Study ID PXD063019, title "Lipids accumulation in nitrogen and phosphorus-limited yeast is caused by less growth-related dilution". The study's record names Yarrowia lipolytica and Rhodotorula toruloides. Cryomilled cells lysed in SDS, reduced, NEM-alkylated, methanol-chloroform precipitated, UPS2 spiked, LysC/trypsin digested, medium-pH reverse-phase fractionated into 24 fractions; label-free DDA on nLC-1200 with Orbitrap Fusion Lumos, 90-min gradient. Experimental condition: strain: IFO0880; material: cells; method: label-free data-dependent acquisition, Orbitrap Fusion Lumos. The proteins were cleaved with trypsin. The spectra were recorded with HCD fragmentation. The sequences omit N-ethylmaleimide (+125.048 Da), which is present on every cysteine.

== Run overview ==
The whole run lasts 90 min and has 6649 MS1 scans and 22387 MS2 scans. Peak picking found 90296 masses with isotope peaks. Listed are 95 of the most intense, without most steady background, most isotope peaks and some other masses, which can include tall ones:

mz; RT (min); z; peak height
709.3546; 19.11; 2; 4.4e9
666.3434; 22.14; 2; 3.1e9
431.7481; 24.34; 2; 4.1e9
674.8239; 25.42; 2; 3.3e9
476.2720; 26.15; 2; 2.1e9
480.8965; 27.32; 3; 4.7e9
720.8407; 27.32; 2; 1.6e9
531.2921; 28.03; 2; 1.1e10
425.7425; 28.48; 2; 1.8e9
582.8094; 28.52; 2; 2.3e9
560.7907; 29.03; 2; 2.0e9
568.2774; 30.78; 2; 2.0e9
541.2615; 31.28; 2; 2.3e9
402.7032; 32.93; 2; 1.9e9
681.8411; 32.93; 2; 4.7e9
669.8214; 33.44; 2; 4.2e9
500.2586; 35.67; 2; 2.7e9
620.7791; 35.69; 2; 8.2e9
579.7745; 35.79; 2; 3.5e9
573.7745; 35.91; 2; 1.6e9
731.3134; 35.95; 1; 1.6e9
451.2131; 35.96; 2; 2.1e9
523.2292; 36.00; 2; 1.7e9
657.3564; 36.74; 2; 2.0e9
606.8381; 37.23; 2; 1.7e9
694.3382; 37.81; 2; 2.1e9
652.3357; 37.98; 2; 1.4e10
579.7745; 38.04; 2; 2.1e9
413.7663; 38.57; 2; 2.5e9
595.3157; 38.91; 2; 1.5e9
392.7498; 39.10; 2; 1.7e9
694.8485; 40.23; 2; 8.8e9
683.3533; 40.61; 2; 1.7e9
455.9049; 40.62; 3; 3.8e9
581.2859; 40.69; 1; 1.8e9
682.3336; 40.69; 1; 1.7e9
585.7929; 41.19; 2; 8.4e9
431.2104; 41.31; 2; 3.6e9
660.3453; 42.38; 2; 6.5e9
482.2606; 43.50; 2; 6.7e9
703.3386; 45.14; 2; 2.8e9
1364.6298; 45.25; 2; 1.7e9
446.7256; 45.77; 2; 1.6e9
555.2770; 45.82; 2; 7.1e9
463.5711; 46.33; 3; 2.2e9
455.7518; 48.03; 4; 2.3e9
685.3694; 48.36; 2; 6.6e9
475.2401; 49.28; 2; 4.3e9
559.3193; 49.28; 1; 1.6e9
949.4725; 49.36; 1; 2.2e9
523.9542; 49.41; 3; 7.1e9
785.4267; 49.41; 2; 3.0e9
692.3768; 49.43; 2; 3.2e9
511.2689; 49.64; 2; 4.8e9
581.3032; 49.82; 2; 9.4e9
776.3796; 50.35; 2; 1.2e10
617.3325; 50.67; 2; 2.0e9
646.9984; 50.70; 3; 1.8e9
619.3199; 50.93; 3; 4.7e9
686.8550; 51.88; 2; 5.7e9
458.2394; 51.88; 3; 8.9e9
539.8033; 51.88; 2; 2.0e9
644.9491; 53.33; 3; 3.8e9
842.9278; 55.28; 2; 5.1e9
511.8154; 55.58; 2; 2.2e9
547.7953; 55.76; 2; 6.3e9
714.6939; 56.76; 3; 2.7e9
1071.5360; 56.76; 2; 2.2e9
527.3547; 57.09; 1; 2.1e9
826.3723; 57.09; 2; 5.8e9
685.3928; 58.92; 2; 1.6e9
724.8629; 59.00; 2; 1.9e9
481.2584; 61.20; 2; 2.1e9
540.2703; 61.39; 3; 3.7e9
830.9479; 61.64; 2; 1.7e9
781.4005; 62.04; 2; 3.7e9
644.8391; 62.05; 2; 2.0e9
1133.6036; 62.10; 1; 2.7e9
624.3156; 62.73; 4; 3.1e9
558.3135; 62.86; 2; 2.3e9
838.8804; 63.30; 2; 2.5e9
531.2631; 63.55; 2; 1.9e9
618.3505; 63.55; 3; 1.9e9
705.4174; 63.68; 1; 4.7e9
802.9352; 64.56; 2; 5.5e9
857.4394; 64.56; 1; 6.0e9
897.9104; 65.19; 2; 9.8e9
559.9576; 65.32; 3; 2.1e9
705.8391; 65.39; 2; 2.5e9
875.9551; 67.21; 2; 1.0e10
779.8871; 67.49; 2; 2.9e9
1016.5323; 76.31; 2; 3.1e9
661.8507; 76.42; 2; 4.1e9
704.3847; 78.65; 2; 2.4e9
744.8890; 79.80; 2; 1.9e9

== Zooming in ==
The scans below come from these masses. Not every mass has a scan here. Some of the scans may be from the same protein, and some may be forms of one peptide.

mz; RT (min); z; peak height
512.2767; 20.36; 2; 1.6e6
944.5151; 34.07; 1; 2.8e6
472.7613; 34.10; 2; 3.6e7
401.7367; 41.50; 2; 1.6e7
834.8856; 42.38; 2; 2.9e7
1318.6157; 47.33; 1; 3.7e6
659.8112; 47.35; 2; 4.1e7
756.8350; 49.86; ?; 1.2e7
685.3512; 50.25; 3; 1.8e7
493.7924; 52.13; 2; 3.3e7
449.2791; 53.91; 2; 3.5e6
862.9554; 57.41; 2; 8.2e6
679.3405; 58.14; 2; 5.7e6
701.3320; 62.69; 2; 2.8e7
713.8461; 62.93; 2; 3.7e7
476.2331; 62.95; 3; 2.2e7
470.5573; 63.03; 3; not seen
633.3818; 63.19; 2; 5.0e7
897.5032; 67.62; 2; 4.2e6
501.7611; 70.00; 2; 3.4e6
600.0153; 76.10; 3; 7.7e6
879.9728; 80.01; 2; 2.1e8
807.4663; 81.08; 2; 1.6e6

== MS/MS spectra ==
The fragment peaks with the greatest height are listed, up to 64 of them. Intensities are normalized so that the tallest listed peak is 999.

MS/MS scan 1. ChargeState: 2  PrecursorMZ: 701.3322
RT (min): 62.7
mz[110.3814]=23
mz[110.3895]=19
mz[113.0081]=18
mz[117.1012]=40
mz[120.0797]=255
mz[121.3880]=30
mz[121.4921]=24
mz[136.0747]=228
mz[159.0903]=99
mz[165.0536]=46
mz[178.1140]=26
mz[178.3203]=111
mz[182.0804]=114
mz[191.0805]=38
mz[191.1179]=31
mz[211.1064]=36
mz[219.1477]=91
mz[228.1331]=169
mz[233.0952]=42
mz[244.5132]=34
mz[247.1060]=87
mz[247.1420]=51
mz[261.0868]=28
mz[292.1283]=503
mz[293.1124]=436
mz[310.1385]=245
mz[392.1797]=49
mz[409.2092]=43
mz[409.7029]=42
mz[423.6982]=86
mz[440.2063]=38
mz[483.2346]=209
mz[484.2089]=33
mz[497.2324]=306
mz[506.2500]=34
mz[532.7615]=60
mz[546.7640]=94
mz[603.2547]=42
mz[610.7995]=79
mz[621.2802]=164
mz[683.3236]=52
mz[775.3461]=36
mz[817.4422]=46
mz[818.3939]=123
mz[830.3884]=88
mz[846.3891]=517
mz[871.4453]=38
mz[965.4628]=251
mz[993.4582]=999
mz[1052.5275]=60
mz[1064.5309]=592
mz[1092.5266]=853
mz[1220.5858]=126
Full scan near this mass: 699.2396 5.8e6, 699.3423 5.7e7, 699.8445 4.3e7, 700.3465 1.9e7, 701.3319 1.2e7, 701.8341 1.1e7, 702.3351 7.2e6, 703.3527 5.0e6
Marked peaks: y1 at 182.08, y2 at 310.14, y3 at 409.21, y9 at 1052.53, b3 at 506.25, b4 at 621.28, b6 at 775.35, b7 at 846.39, b7++ at 423.70, b8 at 993.46, b8++ at 497.23, b9 at 1092.53, b9++ at 546.76, b10 at 1220.59, b10++ at 610.80, y2-H2O at 292.13, y2-NH3 at 293.11, y3-NH3 at 392.18, a7 at 818.39, a8 at 965.46, a9 at 1064.53, int(FV-CO) at 219.15, int(VQ) at 228.13, int(FV) at 247.14, Imm-F at 120.08, Imm-Y at 136.07, Imm-W at 159.09
First choice: YWRDPGAFVQY, 99%

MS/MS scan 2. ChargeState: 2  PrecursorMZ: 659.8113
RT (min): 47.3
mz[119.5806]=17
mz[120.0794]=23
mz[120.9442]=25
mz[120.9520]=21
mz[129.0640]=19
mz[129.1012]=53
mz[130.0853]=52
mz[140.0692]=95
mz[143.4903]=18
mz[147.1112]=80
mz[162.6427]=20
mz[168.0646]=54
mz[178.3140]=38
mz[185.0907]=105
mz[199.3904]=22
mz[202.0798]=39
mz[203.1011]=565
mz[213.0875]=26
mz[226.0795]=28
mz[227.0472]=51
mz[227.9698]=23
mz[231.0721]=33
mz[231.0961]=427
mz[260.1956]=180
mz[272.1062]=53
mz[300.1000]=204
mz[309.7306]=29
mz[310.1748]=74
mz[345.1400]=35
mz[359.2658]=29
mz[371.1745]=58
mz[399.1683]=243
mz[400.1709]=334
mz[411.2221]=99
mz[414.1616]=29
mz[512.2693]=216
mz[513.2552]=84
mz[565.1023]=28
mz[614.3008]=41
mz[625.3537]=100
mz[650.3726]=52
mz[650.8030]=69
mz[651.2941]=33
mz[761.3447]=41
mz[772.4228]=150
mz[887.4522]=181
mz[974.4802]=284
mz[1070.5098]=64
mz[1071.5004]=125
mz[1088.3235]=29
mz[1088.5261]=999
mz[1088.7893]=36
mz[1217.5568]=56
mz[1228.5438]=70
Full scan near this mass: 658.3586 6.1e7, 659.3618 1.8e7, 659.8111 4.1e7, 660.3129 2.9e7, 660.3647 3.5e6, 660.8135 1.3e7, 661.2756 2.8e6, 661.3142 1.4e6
Marked peaks: y1 at 147.11, y2 at 310.17, y3 at 411.22, y4 at 512.27, y5 at 625.35, y6 at 772.42, y7 at 887.45, y8 at 974.48, y9 at 1088.53, y10 at 1217.56, b2 at 231.10, b3 at 345.14, y1-H2O at 129.10, y1-NH3 at 130.09, y9-H2O at 1070.51, y9-NH3 at 1071.50, b2-H2O at 213.09, b4-H2O at 414.16, a2 at 203.10, prec-H2O++ at 650.80, prec-NH3++ at 651.29, int(NS) at 202.08, Imm-F at 120.08
First choice: TENSDFLTTYK, 99%

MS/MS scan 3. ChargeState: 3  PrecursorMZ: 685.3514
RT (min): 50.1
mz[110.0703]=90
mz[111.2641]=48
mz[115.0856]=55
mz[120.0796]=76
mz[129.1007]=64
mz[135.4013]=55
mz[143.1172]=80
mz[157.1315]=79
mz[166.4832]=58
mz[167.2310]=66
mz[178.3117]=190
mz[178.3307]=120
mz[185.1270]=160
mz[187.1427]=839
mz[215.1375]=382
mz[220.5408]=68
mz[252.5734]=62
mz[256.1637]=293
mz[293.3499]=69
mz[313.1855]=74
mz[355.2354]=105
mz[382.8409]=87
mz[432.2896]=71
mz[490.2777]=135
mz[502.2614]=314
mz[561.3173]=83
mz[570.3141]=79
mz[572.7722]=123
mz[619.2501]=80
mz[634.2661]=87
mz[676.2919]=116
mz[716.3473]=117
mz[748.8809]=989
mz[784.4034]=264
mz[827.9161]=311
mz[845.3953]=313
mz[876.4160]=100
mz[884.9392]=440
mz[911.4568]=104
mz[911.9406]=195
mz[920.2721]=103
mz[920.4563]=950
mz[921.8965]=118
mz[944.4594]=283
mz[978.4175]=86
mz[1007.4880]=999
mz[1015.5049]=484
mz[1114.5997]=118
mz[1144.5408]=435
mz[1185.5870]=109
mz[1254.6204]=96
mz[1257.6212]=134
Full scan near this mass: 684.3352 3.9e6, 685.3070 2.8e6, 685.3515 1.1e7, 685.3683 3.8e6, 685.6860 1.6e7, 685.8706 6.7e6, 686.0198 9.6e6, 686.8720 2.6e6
Marked peaks: y10 at 1007.49, y11 at 1144.54, y11++ at 572.77, y12 at 1257.62, y15++ at 748.88, y16++ at 784.40, y17++ at 827.92, y18++ at 884.94, y19++ at 920.46, b2 at 215.14, b19++ at 911.94, y18-NH3++ at 876.42, y19-H2O++ at 911.46, a2 at 187.14, int(LA-CO) at 157.13, int(LA) at 185.13, int(AAI) at 256.16, int(PAAIH) at 490.28, Imm-H at 110.07, Imm-F at 120.08
First choice: TLANSAPAAIHPSSVNFGSGR, 90%

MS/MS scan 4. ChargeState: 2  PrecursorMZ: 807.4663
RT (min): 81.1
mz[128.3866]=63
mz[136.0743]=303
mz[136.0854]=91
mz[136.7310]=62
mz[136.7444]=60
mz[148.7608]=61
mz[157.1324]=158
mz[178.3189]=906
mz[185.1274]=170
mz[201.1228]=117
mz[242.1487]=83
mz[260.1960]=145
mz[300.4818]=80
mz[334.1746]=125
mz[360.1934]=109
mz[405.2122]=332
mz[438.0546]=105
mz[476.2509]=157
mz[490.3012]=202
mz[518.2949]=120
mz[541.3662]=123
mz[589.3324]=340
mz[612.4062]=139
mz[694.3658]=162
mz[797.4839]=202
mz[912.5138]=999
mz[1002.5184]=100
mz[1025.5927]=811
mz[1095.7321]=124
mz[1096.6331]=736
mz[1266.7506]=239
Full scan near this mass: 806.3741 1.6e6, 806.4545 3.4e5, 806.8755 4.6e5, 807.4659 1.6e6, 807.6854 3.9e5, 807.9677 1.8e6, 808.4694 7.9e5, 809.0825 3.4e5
Marked peaks: y2 at 260.20, y5 at 541.37, y6 at 612.41, y8 at 797.48, y9 at 912.51, y10 at 1025.59, y11 at 1096.63, y13 at 1266.75, b2 at 185.13, b4 at 405.21, b5 at 518.29, b6 at 589.33, b10 at 1002.52, a2 at 157.13, a5 at 490.30, int(GLA) at 242.15, int(LYG) at 334.17, Imm-Y at 136.07
First choice: ALYGLALN[Deamidated]GQAPAILK, 99%

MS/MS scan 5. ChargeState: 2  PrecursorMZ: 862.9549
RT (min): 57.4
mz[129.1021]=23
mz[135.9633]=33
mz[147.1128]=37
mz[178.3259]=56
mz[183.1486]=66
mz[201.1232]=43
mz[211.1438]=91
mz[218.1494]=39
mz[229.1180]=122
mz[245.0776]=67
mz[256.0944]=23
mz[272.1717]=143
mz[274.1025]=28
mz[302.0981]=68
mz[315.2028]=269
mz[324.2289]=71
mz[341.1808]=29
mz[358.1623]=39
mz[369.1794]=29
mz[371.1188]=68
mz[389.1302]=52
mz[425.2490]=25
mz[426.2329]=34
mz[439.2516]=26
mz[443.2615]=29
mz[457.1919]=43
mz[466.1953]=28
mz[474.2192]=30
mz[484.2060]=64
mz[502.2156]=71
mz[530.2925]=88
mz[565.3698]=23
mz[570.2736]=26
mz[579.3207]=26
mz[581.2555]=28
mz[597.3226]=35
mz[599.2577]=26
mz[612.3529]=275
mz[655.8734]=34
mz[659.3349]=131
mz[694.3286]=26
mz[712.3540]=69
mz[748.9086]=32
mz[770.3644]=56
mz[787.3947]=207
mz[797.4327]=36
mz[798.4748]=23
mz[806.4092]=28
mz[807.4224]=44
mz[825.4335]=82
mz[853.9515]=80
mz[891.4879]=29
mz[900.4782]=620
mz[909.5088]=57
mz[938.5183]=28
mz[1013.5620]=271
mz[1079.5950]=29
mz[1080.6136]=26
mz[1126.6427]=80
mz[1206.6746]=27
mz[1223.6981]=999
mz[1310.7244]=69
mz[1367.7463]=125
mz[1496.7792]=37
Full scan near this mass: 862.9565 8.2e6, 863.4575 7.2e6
Marked peaks: y1 at 147.11, y2 at 218.15, y3 at 315.20, y4 at 443.26, y5 at 530.29, y6 at 659.33, y7 at 787.39, y8 at 900.48, y9 at 1013.56, y10 at 1126.64, y11 at 1223.70, y11++ at 612.35, y12 at 1310.72, y12++ at 655.87, y13 at 1367.75, y15++ at 806.41, b2 at 229.12, b3 at 358.16, b5 at 502.22, b7 at 712.35, b8 at 825.43, b9 at 938.52, y1-H2O at 129.10, y4-H2O at 425.25, y4-NH3 at 426.23, y7-NH3 at 770.36, y11-NH3 at 1206.67, b5-H2O at 484.21, b6-H2O at 581.26, b8-H2O at 807.42, a2 at 201.12, a5 at 474.22, prec-H2O++ at 853.95, int(PL-CO) at 183.15, int(PL) at 211.14, int(DE) at 245.08, int(EGS-H2O) at 256.09, int(EGS) at 274.10, int(DEG) at 302.10, int(PLI) at 324.23, int(DEGS) at 389.13, int(PLILQ) at 565.37
First choice: LDEGSPLILQESQPAK, 99%

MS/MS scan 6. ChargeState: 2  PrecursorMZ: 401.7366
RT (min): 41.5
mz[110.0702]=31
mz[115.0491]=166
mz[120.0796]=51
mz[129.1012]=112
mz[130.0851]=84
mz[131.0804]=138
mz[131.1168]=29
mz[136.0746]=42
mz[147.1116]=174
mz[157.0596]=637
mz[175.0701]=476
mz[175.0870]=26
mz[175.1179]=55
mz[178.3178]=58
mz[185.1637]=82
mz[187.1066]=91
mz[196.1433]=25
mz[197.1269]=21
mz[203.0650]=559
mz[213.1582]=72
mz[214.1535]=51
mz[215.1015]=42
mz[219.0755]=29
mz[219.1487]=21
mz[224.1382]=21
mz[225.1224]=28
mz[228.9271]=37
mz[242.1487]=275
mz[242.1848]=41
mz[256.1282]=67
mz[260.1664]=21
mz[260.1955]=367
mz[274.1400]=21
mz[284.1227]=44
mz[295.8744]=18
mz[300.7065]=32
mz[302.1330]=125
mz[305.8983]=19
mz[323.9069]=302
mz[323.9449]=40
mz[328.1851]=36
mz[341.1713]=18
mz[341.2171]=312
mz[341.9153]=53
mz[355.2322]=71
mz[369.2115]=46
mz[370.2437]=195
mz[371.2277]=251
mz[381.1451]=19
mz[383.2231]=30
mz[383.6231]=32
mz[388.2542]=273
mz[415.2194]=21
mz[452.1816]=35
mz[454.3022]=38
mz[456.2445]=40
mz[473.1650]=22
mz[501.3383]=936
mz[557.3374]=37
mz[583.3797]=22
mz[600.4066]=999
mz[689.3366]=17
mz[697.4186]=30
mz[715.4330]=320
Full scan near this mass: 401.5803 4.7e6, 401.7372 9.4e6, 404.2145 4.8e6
Marked peaks: y1 at 147.11, y2 at 260.20, y3 at 388.25, y4 at 501.34, y5 at 600.41, y5++ at 300.71, y6 at 715.43, b2 at 203.07, b3 at 302.13, b4 at 415.22, y1-H2O at 129.10, y1-NH3 at 130.09, y2-H2O at 242.18, y3-H2O at 370.24, y3-NH3 at 371.23, y5-NH3 at 583.38, y6-H2O at 697.42, b3-H2O at 284.12, a2 at 175.07, a3 at 274.14, int(VL-CO) at 185.16, int(DV-CO) at 187.11, int(VL) at 213.16, int(LQ-CO) at 214.15, int(DV) at 215.10, int(LQ) at 242.15, int(DVL) at 328.19, int(VLQ) at 341.22, int(LQL) at 355.23, int(VLQL) at 454.30, int(DVLQ) at 456.24
First choice: SDVLQLK, 99%

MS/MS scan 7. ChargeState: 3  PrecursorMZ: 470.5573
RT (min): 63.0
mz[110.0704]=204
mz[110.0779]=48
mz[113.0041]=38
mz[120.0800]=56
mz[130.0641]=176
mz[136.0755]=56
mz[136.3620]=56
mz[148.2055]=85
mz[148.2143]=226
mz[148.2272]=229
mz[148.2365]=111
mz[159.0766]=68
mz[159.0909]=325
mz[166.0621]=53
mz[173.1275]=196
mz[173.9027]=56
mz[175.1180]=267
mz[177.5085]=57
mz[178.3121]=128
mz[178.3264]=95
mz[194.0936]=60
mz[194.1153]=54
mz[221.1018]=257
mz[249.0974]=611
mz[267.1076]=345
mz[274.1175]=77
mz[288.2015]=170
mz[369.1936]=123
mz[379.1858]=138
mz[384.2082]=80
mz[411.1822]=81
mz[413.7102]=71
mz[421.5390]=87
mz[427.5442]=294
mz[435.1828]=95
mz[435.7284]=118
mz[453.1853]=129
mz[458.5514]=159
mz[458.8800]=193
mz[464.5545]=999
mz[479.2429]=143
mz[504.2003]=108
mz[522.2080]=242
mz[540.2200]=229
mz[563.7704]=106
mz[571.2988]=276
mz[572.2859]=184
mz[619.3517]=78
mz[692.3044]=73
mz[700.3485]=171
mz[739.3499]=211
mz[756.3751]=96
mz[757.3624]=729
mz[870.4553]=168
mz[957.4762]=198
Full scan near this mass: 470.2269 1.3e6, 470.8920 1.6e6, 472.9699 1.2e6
Marked peaks: y1 at 175.12, y2 at 288.20, y4 at 571.30, y5 at 700.35, y6 at 757.36, y6++ at 379.19, y7 at 870.46, y7++ at 435.73, y8 at 957.48, y8++ at 479.24, y9++ at 572.29, y10+++ at 427.54, b2 at 267.11, b3 at 453.19, b4 at 540.22, y6-H2O at 739.35, y9-NH3++ at 563.77, b2-H2O at 249.10, b3-H2O at 435.18, b4-H2O at 522.21, b6-H2O at 692.30, b7-H2O++ at 411.18, prec-H2O+++ at 464.55, int(WS) at 274.12, Imm-H at 110.07, Imm-W at 159.09
First choice: EHWSLGEN[Ammonia-loss]WIR, 75%

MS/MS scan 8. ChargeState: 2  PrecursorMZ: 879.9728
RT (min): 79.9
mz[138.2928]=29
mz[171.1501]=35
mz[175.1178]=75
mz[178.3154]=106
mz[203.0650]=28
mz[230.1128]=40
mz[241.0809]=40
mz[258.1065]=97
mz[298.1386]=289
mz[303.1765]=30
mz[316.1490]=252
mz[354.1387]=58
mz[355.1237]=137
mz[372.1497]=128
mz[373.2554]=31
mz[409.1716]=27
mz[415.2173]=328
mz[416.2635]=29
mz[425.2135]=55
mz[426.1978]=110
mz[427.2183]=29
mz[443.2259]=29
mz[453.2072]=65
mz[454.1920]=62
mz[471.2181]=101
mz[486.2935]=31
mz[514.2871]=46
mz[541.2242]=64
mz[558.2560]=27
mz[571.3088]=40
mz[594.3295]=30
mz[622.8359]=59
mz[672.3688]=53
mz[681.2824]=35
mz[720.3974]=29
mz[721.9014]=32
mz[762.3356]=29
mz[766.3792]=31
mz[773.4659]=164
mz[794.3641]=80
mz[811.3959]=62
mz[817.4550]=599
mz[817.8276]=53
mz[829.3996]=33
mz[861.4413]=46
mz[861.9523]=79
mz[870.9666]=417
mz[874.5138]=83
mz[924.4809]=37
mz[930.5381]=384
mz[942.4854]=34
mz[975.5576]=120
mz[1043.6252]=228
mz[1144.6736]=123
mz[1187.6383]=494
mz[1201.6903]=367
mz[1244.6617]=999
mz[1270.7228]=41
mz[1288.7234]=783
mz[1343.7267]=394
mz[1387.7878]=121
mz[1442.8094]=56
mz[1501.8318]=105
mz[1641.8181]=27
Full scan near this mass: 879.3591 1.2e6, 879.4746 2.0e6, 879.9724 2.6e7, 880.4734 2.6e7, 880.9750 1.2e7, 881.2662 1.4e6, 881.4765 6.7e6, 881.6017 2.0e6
Marked peaks: y1 at 175.12, y3 at 373.26, y6 at 720.40, y7 at 817.46, y8 at 930.54, y9 at 1043.63, y10 at 1144.67, y11 at 1201.69, y12 at 1288.72, y13 at 1387.79, y14 at 1501.83, b2 at 258.11, b3 at 372.15, b4 at 471.22, b5 at 558.26, b8 at 829.40, b9 at 942.49, y12-H2O at 1270.72, b2-NH3 at 241.08, b3-H2O at 354.14, b3-NH3 at 355.12, b4-H2O at 453.21, b4-NH3 at 454.19, b5-NH3 at 541.22, b8-H2O at 811.40, b9-H2O at 924.48, a2 at 230.11, a4 at 443.23, prec-H2O++ at 870.97
First choice: QENVSGTILPAFEVVR, 99%

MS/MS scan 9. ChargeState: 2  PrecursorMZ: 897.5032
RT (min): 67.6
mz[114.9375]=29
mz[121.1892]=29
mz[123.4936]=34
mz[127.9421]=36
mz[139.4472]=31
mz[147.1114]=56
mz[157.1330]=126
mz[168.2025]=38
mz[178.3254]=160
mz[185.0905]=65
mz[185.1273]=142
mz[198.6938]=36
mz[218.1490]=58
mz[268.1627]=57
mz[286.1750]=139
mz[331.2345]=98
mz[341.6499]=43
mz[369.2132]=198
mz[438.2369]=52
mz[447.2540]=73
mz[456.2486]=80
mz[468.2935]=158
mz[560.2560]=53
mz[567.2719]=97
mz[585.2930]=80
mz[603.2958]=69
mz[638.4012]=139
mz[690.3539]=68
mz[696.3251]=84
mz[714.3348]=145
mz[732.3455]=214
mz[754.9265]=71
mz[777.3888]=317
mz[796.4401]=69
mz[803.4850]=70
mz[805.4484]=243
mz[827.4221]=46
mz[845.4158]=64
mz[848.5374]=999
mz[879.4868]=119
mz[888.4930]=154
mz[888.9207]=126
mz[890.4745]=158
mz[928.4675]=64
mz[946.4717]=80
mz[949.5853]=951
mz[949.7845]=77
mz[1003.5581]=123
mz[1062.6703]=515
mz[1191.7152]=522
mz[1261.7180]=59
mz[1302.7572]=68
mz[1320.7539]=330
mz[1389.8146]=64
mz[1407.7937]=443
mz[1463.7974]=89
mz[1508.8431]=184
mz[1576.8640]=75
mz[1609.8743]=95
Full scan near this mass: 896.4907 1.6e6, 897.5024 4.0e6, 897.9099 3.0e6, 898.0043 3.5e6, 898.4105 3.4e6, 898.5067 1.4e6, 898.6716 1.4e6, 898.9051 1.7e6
Marked peaks: y1 at 147.11, y2 at 218.15, y3 at 331.23, y4 at 468.29, y6 at 638.40, y8 at 848.54, y9 at 949.59, y10 at 1062.67, y11 at 1191.72, y12 at 1320.75, y13 at 1407.79, y14 at 1508.84, y14++ at 754.93, y15 at 1609.87, y15++ at 805.45, b2 at 185.13, b3 at 286.18, b6 at 603.30, b7 at 732.35, b8 at 845.42, b9 at 946.47, b14 at 1463.80, b15 at 1576.86, y12-H2O at 1302.76, y15-H2O++ at 796.44, b3-H2O at 268.16, b4-H2O at 369.21, b5-H2O at 456.25, b6-H2O at 585.29, b7-H2O at 714.33, b8-H2O at 827.42, b9-H2O at 928.47, a2 at 157.13, prec-H2O++ at 888.49
First choice: ALTTSEEITPLGLHLAK, 99%

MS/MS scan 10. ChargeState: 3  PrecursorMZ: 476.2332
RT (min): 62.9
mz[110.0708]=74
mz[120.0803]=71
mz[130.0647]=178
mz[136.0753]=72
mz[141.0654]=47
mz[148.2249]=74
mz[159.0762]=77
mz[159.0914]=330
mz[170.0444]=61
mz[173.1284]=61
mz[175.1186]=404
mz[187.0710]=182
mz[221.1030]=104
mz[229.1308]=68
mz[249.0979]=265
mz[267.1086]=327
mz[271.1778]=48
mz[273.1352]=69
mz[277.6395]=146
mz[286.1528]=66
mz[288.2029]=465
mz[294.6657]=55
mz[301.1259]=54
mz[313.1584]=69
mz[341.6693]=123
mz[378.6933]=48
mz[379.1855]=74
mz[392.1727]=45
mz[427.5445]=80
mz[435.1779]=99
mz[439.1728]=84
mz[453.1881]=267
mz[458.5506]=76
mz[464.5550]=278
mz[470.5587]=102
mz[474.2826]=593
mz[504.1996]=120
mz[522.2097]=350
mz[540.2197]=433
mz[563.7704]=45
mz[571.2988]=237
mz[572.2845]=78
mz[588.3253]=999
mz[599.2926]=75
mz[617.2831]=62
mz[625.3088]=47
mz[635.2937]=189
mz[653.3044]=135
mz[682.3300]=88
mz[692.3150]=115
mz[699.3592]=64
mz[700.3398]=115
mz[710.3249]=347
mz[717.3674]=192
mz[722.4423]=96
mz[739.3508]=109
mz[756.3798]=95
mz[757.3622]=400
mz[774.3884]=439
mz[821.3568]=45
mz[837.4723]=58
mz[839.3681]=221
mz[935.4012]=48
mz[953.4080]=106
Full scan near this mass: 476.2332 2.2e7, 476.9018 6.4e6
Marked peaks: y1 at 175.12, y2 at 288.20, y3 at 474.28, y4 at 588.33, y4++ at 294.67, y5 at 717.37, y6 at 774.39, b2 at 267.11, b3 at 453.19, b4 at 540.22, b5 at 653.30, b6 at 710.32, b7 at 839.37, b8 at 953.41, y2-NH3 at 271.18, y3-NH3++ at 229.13, y4-NH3 at 571.30, y4-NH3++ at 286.15, y5-H2O at 699.36, y5-NH3 at 700.34, y6-H2O at 756.38, y6-NH3 at 757.36, y6-H2O++ at 378.69, y6-NH3++ at 379.19, y9-NH3++ at 572.28, b2-H2O at 249.10, b3-H2O at 435.18, b4-H2O at 522.21, b5-H2O at 635.29, b6-H2O at 692.32, b7-H2O at 821.36, b8-H2O at 935.40, a5 at 625.31, a6 at 682.33, prec-NH3+++ at 470.56, int(GE-CO) at 159.08, int(GE) at 187.07, Imm-H at 110.07, Imm-W at 159.09
First choice: EHWSLGENWIR, 99%

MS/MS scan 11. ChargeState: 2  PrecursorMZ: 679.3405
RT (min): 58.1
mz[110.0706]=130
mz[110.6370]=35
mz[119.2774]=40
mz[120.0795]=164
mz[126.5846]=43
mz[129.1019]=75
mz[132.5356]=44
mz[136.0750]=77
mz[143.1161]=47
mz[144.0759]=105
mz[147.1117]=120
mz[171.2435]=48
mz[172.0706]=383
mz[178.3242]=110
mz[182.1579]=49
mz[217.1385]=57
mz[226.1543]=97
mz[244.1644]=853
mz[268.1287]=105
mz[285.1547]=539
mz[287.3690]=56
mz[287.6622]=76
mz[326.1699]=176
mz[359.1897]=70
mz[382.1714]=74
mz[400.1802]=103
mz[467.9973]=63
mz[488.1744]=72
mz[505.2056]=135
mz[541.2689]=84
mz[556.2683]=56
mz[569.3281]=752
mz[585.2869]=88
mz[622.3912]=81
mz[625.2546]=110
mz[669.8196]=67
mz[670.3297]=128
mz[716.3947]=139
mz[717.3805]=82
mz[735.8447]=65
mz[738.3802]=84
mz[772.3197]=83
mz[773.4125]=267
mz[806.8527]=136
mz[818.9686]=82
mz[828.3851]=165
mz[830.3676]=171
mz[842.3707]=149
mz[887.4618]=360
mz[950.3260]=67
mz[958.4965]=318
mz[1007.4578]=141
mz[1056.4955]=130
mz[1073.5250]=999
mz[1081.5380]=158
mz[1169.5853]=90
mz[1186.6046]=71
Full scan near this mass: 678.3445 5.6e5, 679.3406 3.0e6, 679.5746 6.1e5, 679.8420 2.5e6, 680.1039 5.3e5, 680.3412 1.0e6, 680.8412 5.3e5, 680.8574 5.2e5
Marked peaks: y1 at 147.11, y2 at 244.16, y3 at 359.19, y5 at 569.33, y6 at 716.39, y7 at 773.41, y8 at 887.46, y9 at 958.50, y10 at 1073.53, y11 at 1186.60, b2 at 172.07, b3 at 285.15, b4 at 400.18, y1-H2O at 129.10, y2-H2O at 226.15, y10-NH3 at 1056.50, y11-NH3 at 1169.59, y11-NH3++ at 585.29, b3-NH3 at 268.13, b4-H2O at 382.17, b7-NH3 at 625.25, b8-NH3 at 772.32, a2 at 144.08, prec-H2O++ at 670.33, int(PID) at 326.17, Imm-F at 120.08
First choice: NGIDANGFPIDPK, 99%

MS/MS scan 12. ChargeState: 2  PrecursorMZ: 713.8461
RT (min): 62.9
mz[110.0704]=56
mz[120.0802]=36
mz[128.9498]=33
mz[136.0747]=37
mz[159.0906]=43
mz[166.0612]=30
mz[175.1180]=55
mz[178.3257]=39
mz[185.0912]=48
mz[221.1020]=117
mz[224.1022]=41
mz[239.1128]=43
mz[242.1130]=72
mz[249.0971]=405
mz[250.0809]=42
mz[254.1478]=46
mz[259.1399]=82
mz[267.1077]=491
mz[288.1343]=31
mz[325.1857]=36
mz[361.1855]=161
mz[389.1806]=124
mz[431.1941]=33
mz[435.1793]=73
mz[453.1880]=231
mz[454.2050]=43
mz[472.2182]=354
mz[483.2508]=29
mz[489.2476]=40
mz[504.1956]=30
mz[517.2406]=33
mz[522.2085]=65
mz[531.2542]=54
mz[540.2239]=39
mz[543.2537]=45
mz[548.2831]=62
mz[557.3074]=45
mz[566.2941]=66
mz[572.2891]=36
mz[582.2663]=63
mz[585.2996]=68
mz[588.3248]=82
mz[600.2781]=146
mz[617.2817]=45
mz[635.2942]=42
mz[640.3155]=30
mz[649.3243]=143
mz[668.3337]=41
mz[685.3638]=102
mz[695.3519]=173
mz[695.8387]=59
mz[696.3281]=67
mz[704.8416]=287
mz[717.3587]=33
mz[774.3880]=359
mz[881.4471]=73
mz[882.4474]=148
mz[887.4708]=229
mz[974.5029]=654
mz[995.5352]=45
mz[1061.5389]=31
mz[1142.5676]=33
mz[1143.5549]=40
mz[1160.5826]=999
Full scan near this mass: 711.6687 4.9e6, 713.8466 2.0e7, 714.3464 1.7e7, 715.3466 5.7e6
Same neutral mass as scan 10, in a different charge state and at about the same time. Recurring here: scan 10's b2, b3, b4, y1, y4 and y6.
Marked peaks: y1 at 175.12, y4 at 588.32, y6 at 774.39, y7 at 887.47, y8 at 974.50, y9 at 1160.58, y10++ at 649.32, b2 at 267.11, b3 at 453.19, b4 at 540.22, y9-H2O at 1142.57, y9-NH3 at 1143.55, y10-H2O++ at 640.32, b2-H2O at 249.10, b3-H2O at 435.18, b4-H2O at 522.21, b5-H2O at 635.29, a2 at 239.11, prec-H2O++ at 704.84, int(ENWI) at 543.25, Imm-H at 110.07, Imm-W at 159.09
First choice: EHWSLGENWIR, 99%

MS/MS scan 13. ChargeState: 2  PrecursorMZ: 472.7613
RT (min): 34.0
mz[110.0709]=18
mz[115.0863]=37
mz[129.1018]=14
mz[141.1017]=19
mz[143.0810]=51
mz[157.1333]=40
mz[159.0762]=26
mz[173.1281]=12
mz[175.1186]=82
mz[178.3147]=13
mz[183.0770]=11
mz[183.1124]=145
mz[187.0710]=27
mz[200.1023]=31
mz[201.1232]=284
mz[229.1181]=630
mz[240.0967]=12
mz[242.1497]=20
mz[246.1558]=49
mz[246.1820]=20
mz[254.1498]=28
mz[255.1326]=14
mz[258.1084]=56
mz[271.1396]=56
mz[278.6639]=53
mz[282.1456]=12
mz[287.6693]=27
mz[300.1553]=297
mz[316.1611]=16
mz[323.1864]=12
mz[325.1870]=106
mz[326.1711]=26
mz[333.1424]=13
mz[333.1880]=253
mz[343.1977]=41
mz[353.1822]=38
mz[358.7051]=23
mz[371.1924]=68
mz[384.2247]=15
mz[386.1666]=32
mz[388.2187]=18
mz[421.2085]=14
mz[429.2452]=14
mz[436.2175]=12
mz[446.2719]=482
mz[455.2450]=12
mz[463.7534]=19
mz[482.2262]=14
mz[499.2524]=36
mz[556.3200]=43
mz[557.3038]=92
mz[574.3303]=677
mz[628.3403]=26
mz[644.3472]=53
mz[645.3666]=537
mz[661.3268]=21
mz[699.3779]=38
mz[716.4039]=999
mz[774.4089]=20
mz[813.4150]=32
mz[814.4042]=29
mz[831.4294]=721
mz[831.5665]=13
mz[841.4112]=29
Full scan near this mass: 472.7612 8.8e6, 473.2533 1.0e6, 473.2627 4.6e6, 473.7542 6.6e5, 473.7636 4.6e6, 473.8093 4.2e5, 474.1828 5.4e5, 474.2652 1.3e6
Marked peaks: y1 at 175.12, y2 at 246.16, y3 at 333.19, y4 at 446.27, y5 at 574.33, y5++ at 287.67, y6 at 645.37, y6++ at 323.19, y7 at 716.40, y7++ at 358.71, y8 at 831.43, b2 at 229.12, b3 at 300.16, b4 at 371.19, b5 at 499.25, y3-NH3 at 316.16, y4-NH3 at 429.25, y5-H2O at 556.32, y5-NH3 at 557.30, y5-H2O++ at 278.66, y6-NH3 at 628.34, y8-H2O at 813.42, y8-NH3 at 814.40, b3-H2O at 282.15, b4-H2O at 353.18, b5-NH3 at 482.23, a2 at 201.12, a4 at 343.20, prec-H2O++ at 463.75, int(AA-CO) at 115.09, int(AA) at 143.08, int(SA) at 159.08, int(DA) at 187.07, int(AQ) at 200.10, int(QL) at 242.15, int(DAA) at 258.11, int(AAQ) at 271.14, int(AAQL) at 384.22, int(DAAQ) at 386.17
First choice: LDAAQLSAR, 99%

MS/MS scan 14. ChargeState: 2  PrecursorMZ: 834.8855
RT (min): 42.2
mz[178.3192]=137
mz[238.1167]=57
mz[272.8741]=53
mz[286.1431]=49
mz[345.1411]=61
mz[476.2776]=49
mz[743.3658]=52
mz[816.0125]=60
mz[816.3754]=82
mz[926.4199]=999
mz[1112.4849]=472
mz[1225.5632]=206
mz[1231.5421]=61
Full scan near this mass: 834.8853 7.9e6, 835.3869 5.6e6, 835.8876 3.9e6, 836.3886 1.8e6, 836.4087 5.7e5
Marked peaks: y8 at 926.42, y10 at 1112.48, y11 at 1225.56, b7 at 743.37, int(SQE) at 345.14
First choice: VSQELGEPPNACGSR, 60%

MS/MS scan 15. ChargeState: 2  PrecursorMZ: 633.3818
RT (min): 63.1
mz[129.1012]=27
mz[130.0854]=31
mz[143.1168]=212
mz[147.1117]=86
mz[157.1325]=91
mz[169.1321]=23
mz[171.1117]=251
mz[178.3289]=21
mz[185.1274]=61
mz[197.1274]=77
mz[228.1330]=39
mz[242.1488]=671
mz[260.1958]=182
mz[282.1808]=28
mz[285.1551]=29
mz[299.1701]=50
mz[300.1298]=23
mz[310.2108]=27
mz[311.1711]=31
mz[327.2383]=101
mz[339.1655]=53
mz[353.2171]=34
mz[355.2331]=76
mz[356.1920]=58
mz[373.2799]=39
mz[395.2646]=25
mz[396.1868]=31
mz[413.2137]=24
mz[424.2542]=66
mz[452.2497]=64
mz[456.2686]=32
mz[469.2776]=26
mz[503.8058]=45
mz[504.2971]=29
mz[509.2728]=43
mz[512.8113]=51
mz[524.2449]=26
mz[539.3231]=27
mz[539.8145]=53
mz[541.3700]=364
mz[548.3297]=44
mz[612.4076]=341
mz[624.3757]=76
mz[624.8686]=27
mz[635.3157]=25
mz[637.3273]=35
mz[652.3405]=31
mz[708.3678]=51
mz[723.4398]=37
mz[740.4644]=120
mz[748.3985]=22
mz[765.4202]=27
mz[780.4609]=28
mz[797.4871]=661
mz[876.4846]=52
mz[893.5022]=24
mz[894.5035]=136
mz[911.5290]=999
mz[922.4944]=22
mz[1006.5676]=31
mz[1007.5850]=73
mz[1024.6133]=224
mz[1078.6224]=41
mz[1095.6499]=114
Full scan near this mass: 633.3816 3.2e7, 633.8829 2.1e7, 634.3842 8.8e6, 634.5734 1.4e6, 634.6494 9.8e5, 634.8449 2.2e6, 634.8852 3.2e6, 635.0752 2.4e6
Against scan 4, the neutral mass is about 348.17 Da lighter. The peaks in common include that scan's y2, y5, y6 and y8.
Marked peaks: y1 at 147.11, y2 at 260.20, y3 at 373.28, y5 at 541.37, y6 at 612.41, y7 at 740.46, y8 at 797.49, y9 at 911.53, y9++ at 456.27, y10 at 1024.61, y10++ at 512.81, y11 at 1095.65, y11++ at 548.33, b2 at 171.11, b3 at 242.15, b4 at 355.23, b5 at 469.28, b11 at 1006.57, y1-H2O at 129.10, y1-NH3 at 130.09, y7-NH3 at 723.44, y8-NH3 at 780.46, y9-NH3 at 894.50, y10-NH3 at 1007.59, y10-NH3++ at 504.30, y11-NH3 at 1078.62, y11-NH3++ at 539.81, b5-NH3 at 452.25, b6-NH3 at 509.27, b7-NH3 at 637.33, b8-NH3 at 708.37, a2 at 143.12, a4 at 327.24, prec-H2O++ at 624.38, prec-NH3++ at 624.87, int(LA-CO) at 157.13, int(LA) at 185.13, int(LN) at 228.13, int(PAI) at 282.18, int(LNG) at 285.16, int(ALN) at 299.17, int(NGQ) at 300.13, int(APAI) at 353.22, int(ALNG) at 356.19, int(PAIL) at 395.26, int(LNGQ) at 413.21
First choice: GLALNGQAPAILK, 99%

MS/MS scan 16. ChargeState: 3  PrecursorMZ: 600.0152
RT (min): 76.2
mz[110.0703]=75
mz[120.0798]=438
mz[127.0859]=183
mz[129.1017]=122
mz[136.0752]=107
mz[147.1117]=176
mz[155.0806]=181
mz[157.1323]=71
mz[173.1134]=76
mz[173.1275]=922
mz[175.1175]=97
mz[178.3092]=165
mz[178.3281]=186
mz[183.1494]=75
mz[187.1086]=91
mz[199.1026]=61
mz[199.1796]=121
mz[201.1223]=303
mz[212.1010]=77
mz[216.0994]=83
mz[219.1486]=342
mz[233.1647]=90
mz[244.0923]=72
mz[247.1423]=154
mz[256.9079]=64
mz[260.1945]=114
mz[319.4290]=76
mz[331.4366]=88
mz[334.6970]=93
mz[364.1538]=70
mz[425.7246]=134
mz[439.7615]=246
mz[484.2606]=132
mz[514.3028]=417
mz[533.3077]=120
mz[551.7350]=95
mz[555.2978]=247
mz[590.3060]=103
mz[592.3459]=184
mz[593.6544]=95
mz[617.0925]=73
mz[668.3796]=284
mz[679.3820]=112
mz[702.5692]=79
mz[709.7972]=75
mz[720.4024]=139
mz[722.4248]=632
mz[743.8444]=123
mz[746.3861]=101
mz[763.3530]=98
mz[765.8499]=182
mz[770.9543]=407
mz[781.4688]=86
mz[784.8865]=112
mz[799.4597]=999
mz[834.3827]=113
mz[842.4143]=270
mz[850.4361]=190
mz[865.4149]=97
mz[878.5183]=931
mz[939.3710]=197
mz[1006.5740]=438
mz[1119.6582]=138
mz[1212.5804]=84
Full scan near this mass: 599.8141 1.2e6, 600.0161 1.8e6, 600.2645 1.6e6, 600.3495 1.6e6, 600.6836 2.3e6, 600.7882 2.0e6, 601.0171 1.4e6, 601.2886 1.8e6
Marked peaks: y1 at 175.12, y4 at 484.26, y5 at 555.30, y6 at 668.38, y6++ at 334.70, y7 at 781.47, y8 at 878.52, y8++ at 439.76, y9 at 1006.57, y10 at 1119.66, y13++ at 722.42, y14++ at 770.95, y14+++ at 514.30, y15++ at 799.46, y15+++ at 533.31, b2 at 201.12, b7 at 679.38, a2 at 173.13, int(GP-CO) at 127.09, int(GP) at 155.08, int(PN) at 212.10, Imm-H at 110.07
First choice: TVGPPNLIQPLLAAHTR, 99%

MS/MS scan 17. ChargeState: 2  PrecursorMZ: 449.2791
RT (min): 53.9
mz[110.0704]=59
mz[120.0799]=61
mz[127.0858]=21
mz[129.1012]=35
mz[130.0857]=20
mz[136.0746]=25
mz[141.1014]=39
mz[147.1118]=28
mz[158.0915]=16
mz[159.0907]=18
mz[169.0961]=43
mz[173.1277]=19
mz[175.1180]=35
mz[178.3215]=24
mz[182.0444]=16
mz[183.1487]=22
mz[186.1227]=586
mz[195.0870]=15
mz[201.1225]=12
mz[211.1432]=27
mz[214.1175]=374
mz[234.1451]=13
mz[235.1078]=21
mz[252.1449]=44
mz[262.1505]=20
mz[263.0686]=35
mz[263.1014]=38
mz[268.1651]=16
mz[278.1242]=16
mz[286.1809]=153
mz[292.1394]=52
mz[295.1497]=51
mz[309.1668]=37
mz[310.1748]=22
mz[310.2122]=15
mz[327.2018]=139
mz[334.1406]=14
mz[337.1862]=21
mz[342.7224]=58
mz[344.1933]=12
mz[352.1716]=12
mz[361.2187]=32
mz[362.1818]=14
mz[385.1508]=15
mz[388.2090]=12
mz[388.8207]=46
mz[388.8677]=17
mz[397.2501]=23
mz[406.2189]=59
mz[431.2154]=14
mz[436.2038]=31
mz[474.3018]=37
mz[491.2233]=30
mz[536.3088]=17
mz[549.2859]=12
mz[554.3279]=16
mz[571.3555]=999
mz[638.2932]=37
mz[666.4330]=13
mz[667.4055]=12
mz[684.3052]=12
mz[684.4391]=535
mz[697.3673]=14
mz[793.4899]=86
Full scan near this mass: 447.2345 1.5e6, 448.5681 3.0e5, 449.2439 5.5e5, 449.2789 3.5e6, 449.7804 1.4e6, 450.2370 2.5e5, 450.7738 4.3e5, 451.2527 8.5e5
Marked peaks: y1 at 175.12, y2 at 262.15, y3 at 361.22, y4 at 474.30, y5 at 571.36, y5++ at 286.18, y6 at 684.44, y6++ at 342.72, b2 at 214.12, b3 at 327.20, y1-NH3 at 158.09, y3-NH3 at 344.19, y5-NH3 at 554.33, y6-H2O at 666.43, y6-NH3 at 667.41, b3-NH3 at 310.17, a2 at 186.12, int(LP-CO) at 183.15, int(LP) at 211.14, int(VLP) at 310.21
First choice: NVLPLVSR, 99%

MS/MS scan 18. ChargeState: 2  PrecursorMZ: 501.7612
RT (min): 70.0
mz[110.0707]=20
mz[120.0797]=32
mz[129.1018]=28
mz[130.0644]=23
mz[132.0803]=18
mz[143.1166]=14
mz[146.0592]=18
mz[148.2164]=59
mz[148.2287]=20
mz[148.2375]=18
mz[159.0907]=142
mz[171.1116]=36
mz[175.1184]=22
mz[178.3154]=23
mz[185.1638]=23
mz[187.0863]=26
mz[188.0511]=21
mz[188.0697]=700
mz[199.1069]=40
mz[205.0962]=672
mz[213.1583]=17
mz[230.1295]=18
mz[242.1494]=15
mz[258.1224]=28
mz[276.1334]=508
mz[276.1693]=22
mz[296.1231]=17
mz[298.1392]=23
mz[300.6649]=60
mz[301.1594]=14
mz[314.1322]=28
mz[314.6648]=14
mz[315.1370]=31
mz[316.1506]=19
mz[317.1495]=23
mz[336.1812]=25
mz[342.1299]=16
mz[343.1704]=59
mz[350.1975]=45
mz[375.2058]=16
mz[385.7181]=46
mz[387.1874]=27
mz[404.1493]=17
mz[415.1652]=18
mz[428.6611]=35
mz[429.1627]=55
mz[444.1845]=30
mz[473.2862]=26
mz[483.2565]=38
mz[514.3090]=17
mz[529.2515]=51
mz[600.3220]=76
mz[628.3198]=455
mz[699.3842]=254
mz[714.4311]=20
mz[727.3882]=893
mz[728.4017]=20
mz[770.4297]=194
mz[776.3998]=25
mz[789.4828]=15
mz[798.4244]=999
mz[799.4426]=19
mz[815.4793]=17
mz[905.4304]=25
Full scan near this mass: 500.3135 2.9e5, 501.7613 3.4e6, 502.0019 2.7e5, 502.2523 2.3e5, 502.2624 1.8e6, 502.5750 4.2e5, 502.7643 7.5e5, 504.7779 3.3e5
Marked peaks: y1 at 205.10, y2 at 276.13, y3 at 375.21, b3 at 343.17, b4 at 529.25, b5 at 628.32, b5++ at 314.66, b6 at 727.39, b7 at 798.42, y1-H2O at 187.09, y2-H2O at 258.12, a5 at 600.32, a7 at 770.43, int(VA-CO) at 143.12, int(VA) at 171.11, Imm-W at 159.09
First choice: ARDWVVAW, 98%

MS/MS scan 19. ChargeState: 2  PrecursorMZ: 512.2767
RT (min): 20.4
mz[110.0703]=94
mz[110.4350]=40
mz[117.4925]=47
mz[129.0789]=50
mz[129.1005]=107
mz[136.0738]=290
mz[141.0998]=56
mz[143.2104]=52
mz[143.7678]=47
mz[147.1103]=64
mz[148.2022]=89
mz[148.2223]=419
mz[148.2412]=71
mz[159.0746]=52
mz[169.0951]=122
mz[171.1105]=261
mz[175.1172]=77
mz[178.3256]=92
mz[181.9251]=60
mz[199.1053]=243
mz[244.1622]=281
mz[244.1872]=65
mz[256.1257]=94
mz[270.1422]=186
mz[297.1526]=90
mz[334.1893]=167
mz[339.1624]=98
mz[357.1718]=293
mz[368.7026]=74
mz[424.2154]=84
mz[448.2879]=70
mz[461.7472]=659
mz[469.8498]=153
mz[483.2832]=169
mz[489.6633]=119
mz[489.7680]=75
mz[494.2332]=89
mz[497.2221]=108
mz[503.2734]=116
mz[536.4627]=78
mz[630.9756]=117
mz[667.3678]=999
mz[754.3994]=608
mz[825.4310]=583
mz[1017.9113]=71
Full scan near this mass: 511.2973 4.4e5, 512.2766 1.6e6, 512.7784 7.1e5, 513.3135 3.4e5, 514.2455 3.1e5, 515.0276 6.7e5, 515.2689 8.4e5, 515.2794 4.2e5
Marked peaks: y1 at 147.11, y2 at 244.16, y5 at 483.28, y7 at 667.37, y7++ at 334.19, y8 at 754.40, y9 at 825.43, y10++ at 461.75, b2 at 199.11, b3 at 270.14, b4 at 357.17, y1-H2O at 129.10, b4-H2O at 339.16, a2 at 171.11, int(PA-CO) at 141.10, int(AS) at 159.07, int(PA) at 169.10, int(PAS) at 256.13, int(PSPAA) at 424.22
First choice: TPASPSPAAPK, 99%

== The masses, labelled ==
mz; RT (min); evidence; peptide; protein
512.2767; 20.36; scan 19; TPASPSPAAPK; RNA helicase (A0A0K3CAT6)
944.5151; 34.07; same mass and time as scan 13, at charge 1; LDAAQLSAR; RNA helicase (A0A0K3CAT6)
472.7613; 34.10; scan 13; LDAAQLSAR; RNA helicase (A0A0K3CAT6)
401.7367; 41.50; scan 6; SDVLQLK; BY PROTMAP: gi|647400664|emb|CDR46331.1| RHTO0S12e03180g1_1 [Rhodosporidium toruloides] (A0A0K3CPV3)
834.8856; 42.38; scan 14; VSQELGEPPNACGSR (uncertain); RNA helicase (A0A0K3CAT6), if the peptide is right
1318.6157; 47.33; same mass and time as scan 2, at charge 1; TENSDFLTTYK; RNA helicase (A0A0K3CAT6)
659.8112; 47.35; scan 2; TENSDFLTTYK; RNA helicase (A0A0K3CAT6)
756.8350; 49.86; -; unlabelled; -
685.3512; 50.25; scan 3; TLANSAPAAIHPSSVNFGSGR; RNA helicase (A0A0K3CAT6)
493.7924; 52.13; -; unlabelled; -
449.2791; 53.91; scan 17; NVLPLVSR; BY PROTMAP: gi|647400664|emb|CDR46331.1| RHTO0S12e03180g1_1 [Rhodosporidium toruloides] (A0A0K3CPV3)
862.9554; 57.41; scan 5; LDEGSPLILQESQPAK; BY PROTMAP: gi|647400664|emb|CDR46331.1| RHTO0S12e03180g1_1 [Rhodosporidium toruloides] (A0A0K3CPV3)
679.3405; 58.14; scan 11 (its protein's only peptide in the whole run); NGIDANGFPIDPK; Uncharacterized protein (A0A511KEY8) (rests on one peptide)
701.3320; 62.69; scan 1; YWRDPGAFVQY; Amino acid transporter (A0A0K3CLZ8)
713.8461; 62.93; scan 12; EHWSLGENWIR; BY PROTMAP: gi|472586077|gb|EMS23619.1| aspartate aminotransferase [Rhodosporidium toruloides NP11] (A0A0K3C775)
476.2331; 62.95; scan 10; EHWSLGENWIR; BY PROTMAP: gi|472586077|gb|EMS23619.1| aspartate aminotransferase [Rhodosporidium toruloides NP11] (A0A0K3C775)
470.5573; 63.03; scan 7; EHWSLGEN[Ammonia-loss]WIR (uncertain); BY PROTMAP: gi|472586077|gb|EMS23619.1| aspartate aminotransferase [Rhodosporidium toruloides NP11] (A0A0K3C775), if the peptide is right
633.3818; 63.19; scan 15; GLALNGQAPAILK; Amino acid transporter (A0A0K3CLZ8)
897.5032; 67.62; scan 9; ALTTSEEITPLGLHLAK; RNA helicase (A0A0K3CAT6)
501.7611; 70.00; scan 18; ARDWVVAW; BY PROTMAP: gi|472586077|gb|EMS23619.1| aspartate aminotransferase [Rhodosporidium toruloides NP11] (A0A0K3C775)
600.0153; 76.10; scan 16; TVGPPNLIQPLLAAHTR; BY PROTMAP: gi|472586077|gb|EMS23619.1| aspartate aminotransferase [Rhodosporidium toruloides NP11] (A0A0K3C775)
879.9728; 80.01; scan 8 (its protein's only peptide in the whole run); QENVSGTILPAFEVVR; ATP synthase subunit D-domain containing protein (A0A0K3CK91) (rests on one peptide)
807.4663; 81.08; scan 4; ALYGLALN[Deamidated]GQAPAILK; Amino acid transporter (A0A0K3CLZ8)

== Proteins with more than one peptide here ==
- Scans 1, 4 and 15: 3 peptides of Amino acid transporter (FGENESH: predicted gene_11.325, A0A0K3CLZ8). These scans cover residues 213-223 and 350-365 of its 545 residues.
- Scans 2, 3, 9, 13 and 19: 5 peptides of RNA helicase (FGENESH: predicted gene_5.250, A0A0K3CAT6). These scans cover residues 258-268, 395-403, 1177-1193, 1248-1258 and 1369-1389 of its 1525 residues. Scan 14 may belong here too.
- Scans 5, 6 and 17: 3 peptides of BY PROTMAP: gi|647400664|emb|CDR46331.1| RHTO0S12e03180g1_1 [Rhodosporidium toruloides] (FGENESH: predicted gene_14.133, A0A0K3CPV3). These scans cover residues 375-382, 637-652 and 982-988 of its 1032 residues.
- Scans 10, 12, 16 and 18: 3 peptides of BY PROTMAP: gi|472586077|gb|EMS23619.1| aspartate aminotransferase [Rhodosporidium toruloides NP11] (FGENESH: predicted gene_1.151, A0A0K3C775). These scans cover residues 299-315, 398-405 and 425-435 of its 462 residues. Scan 7 may belong here too.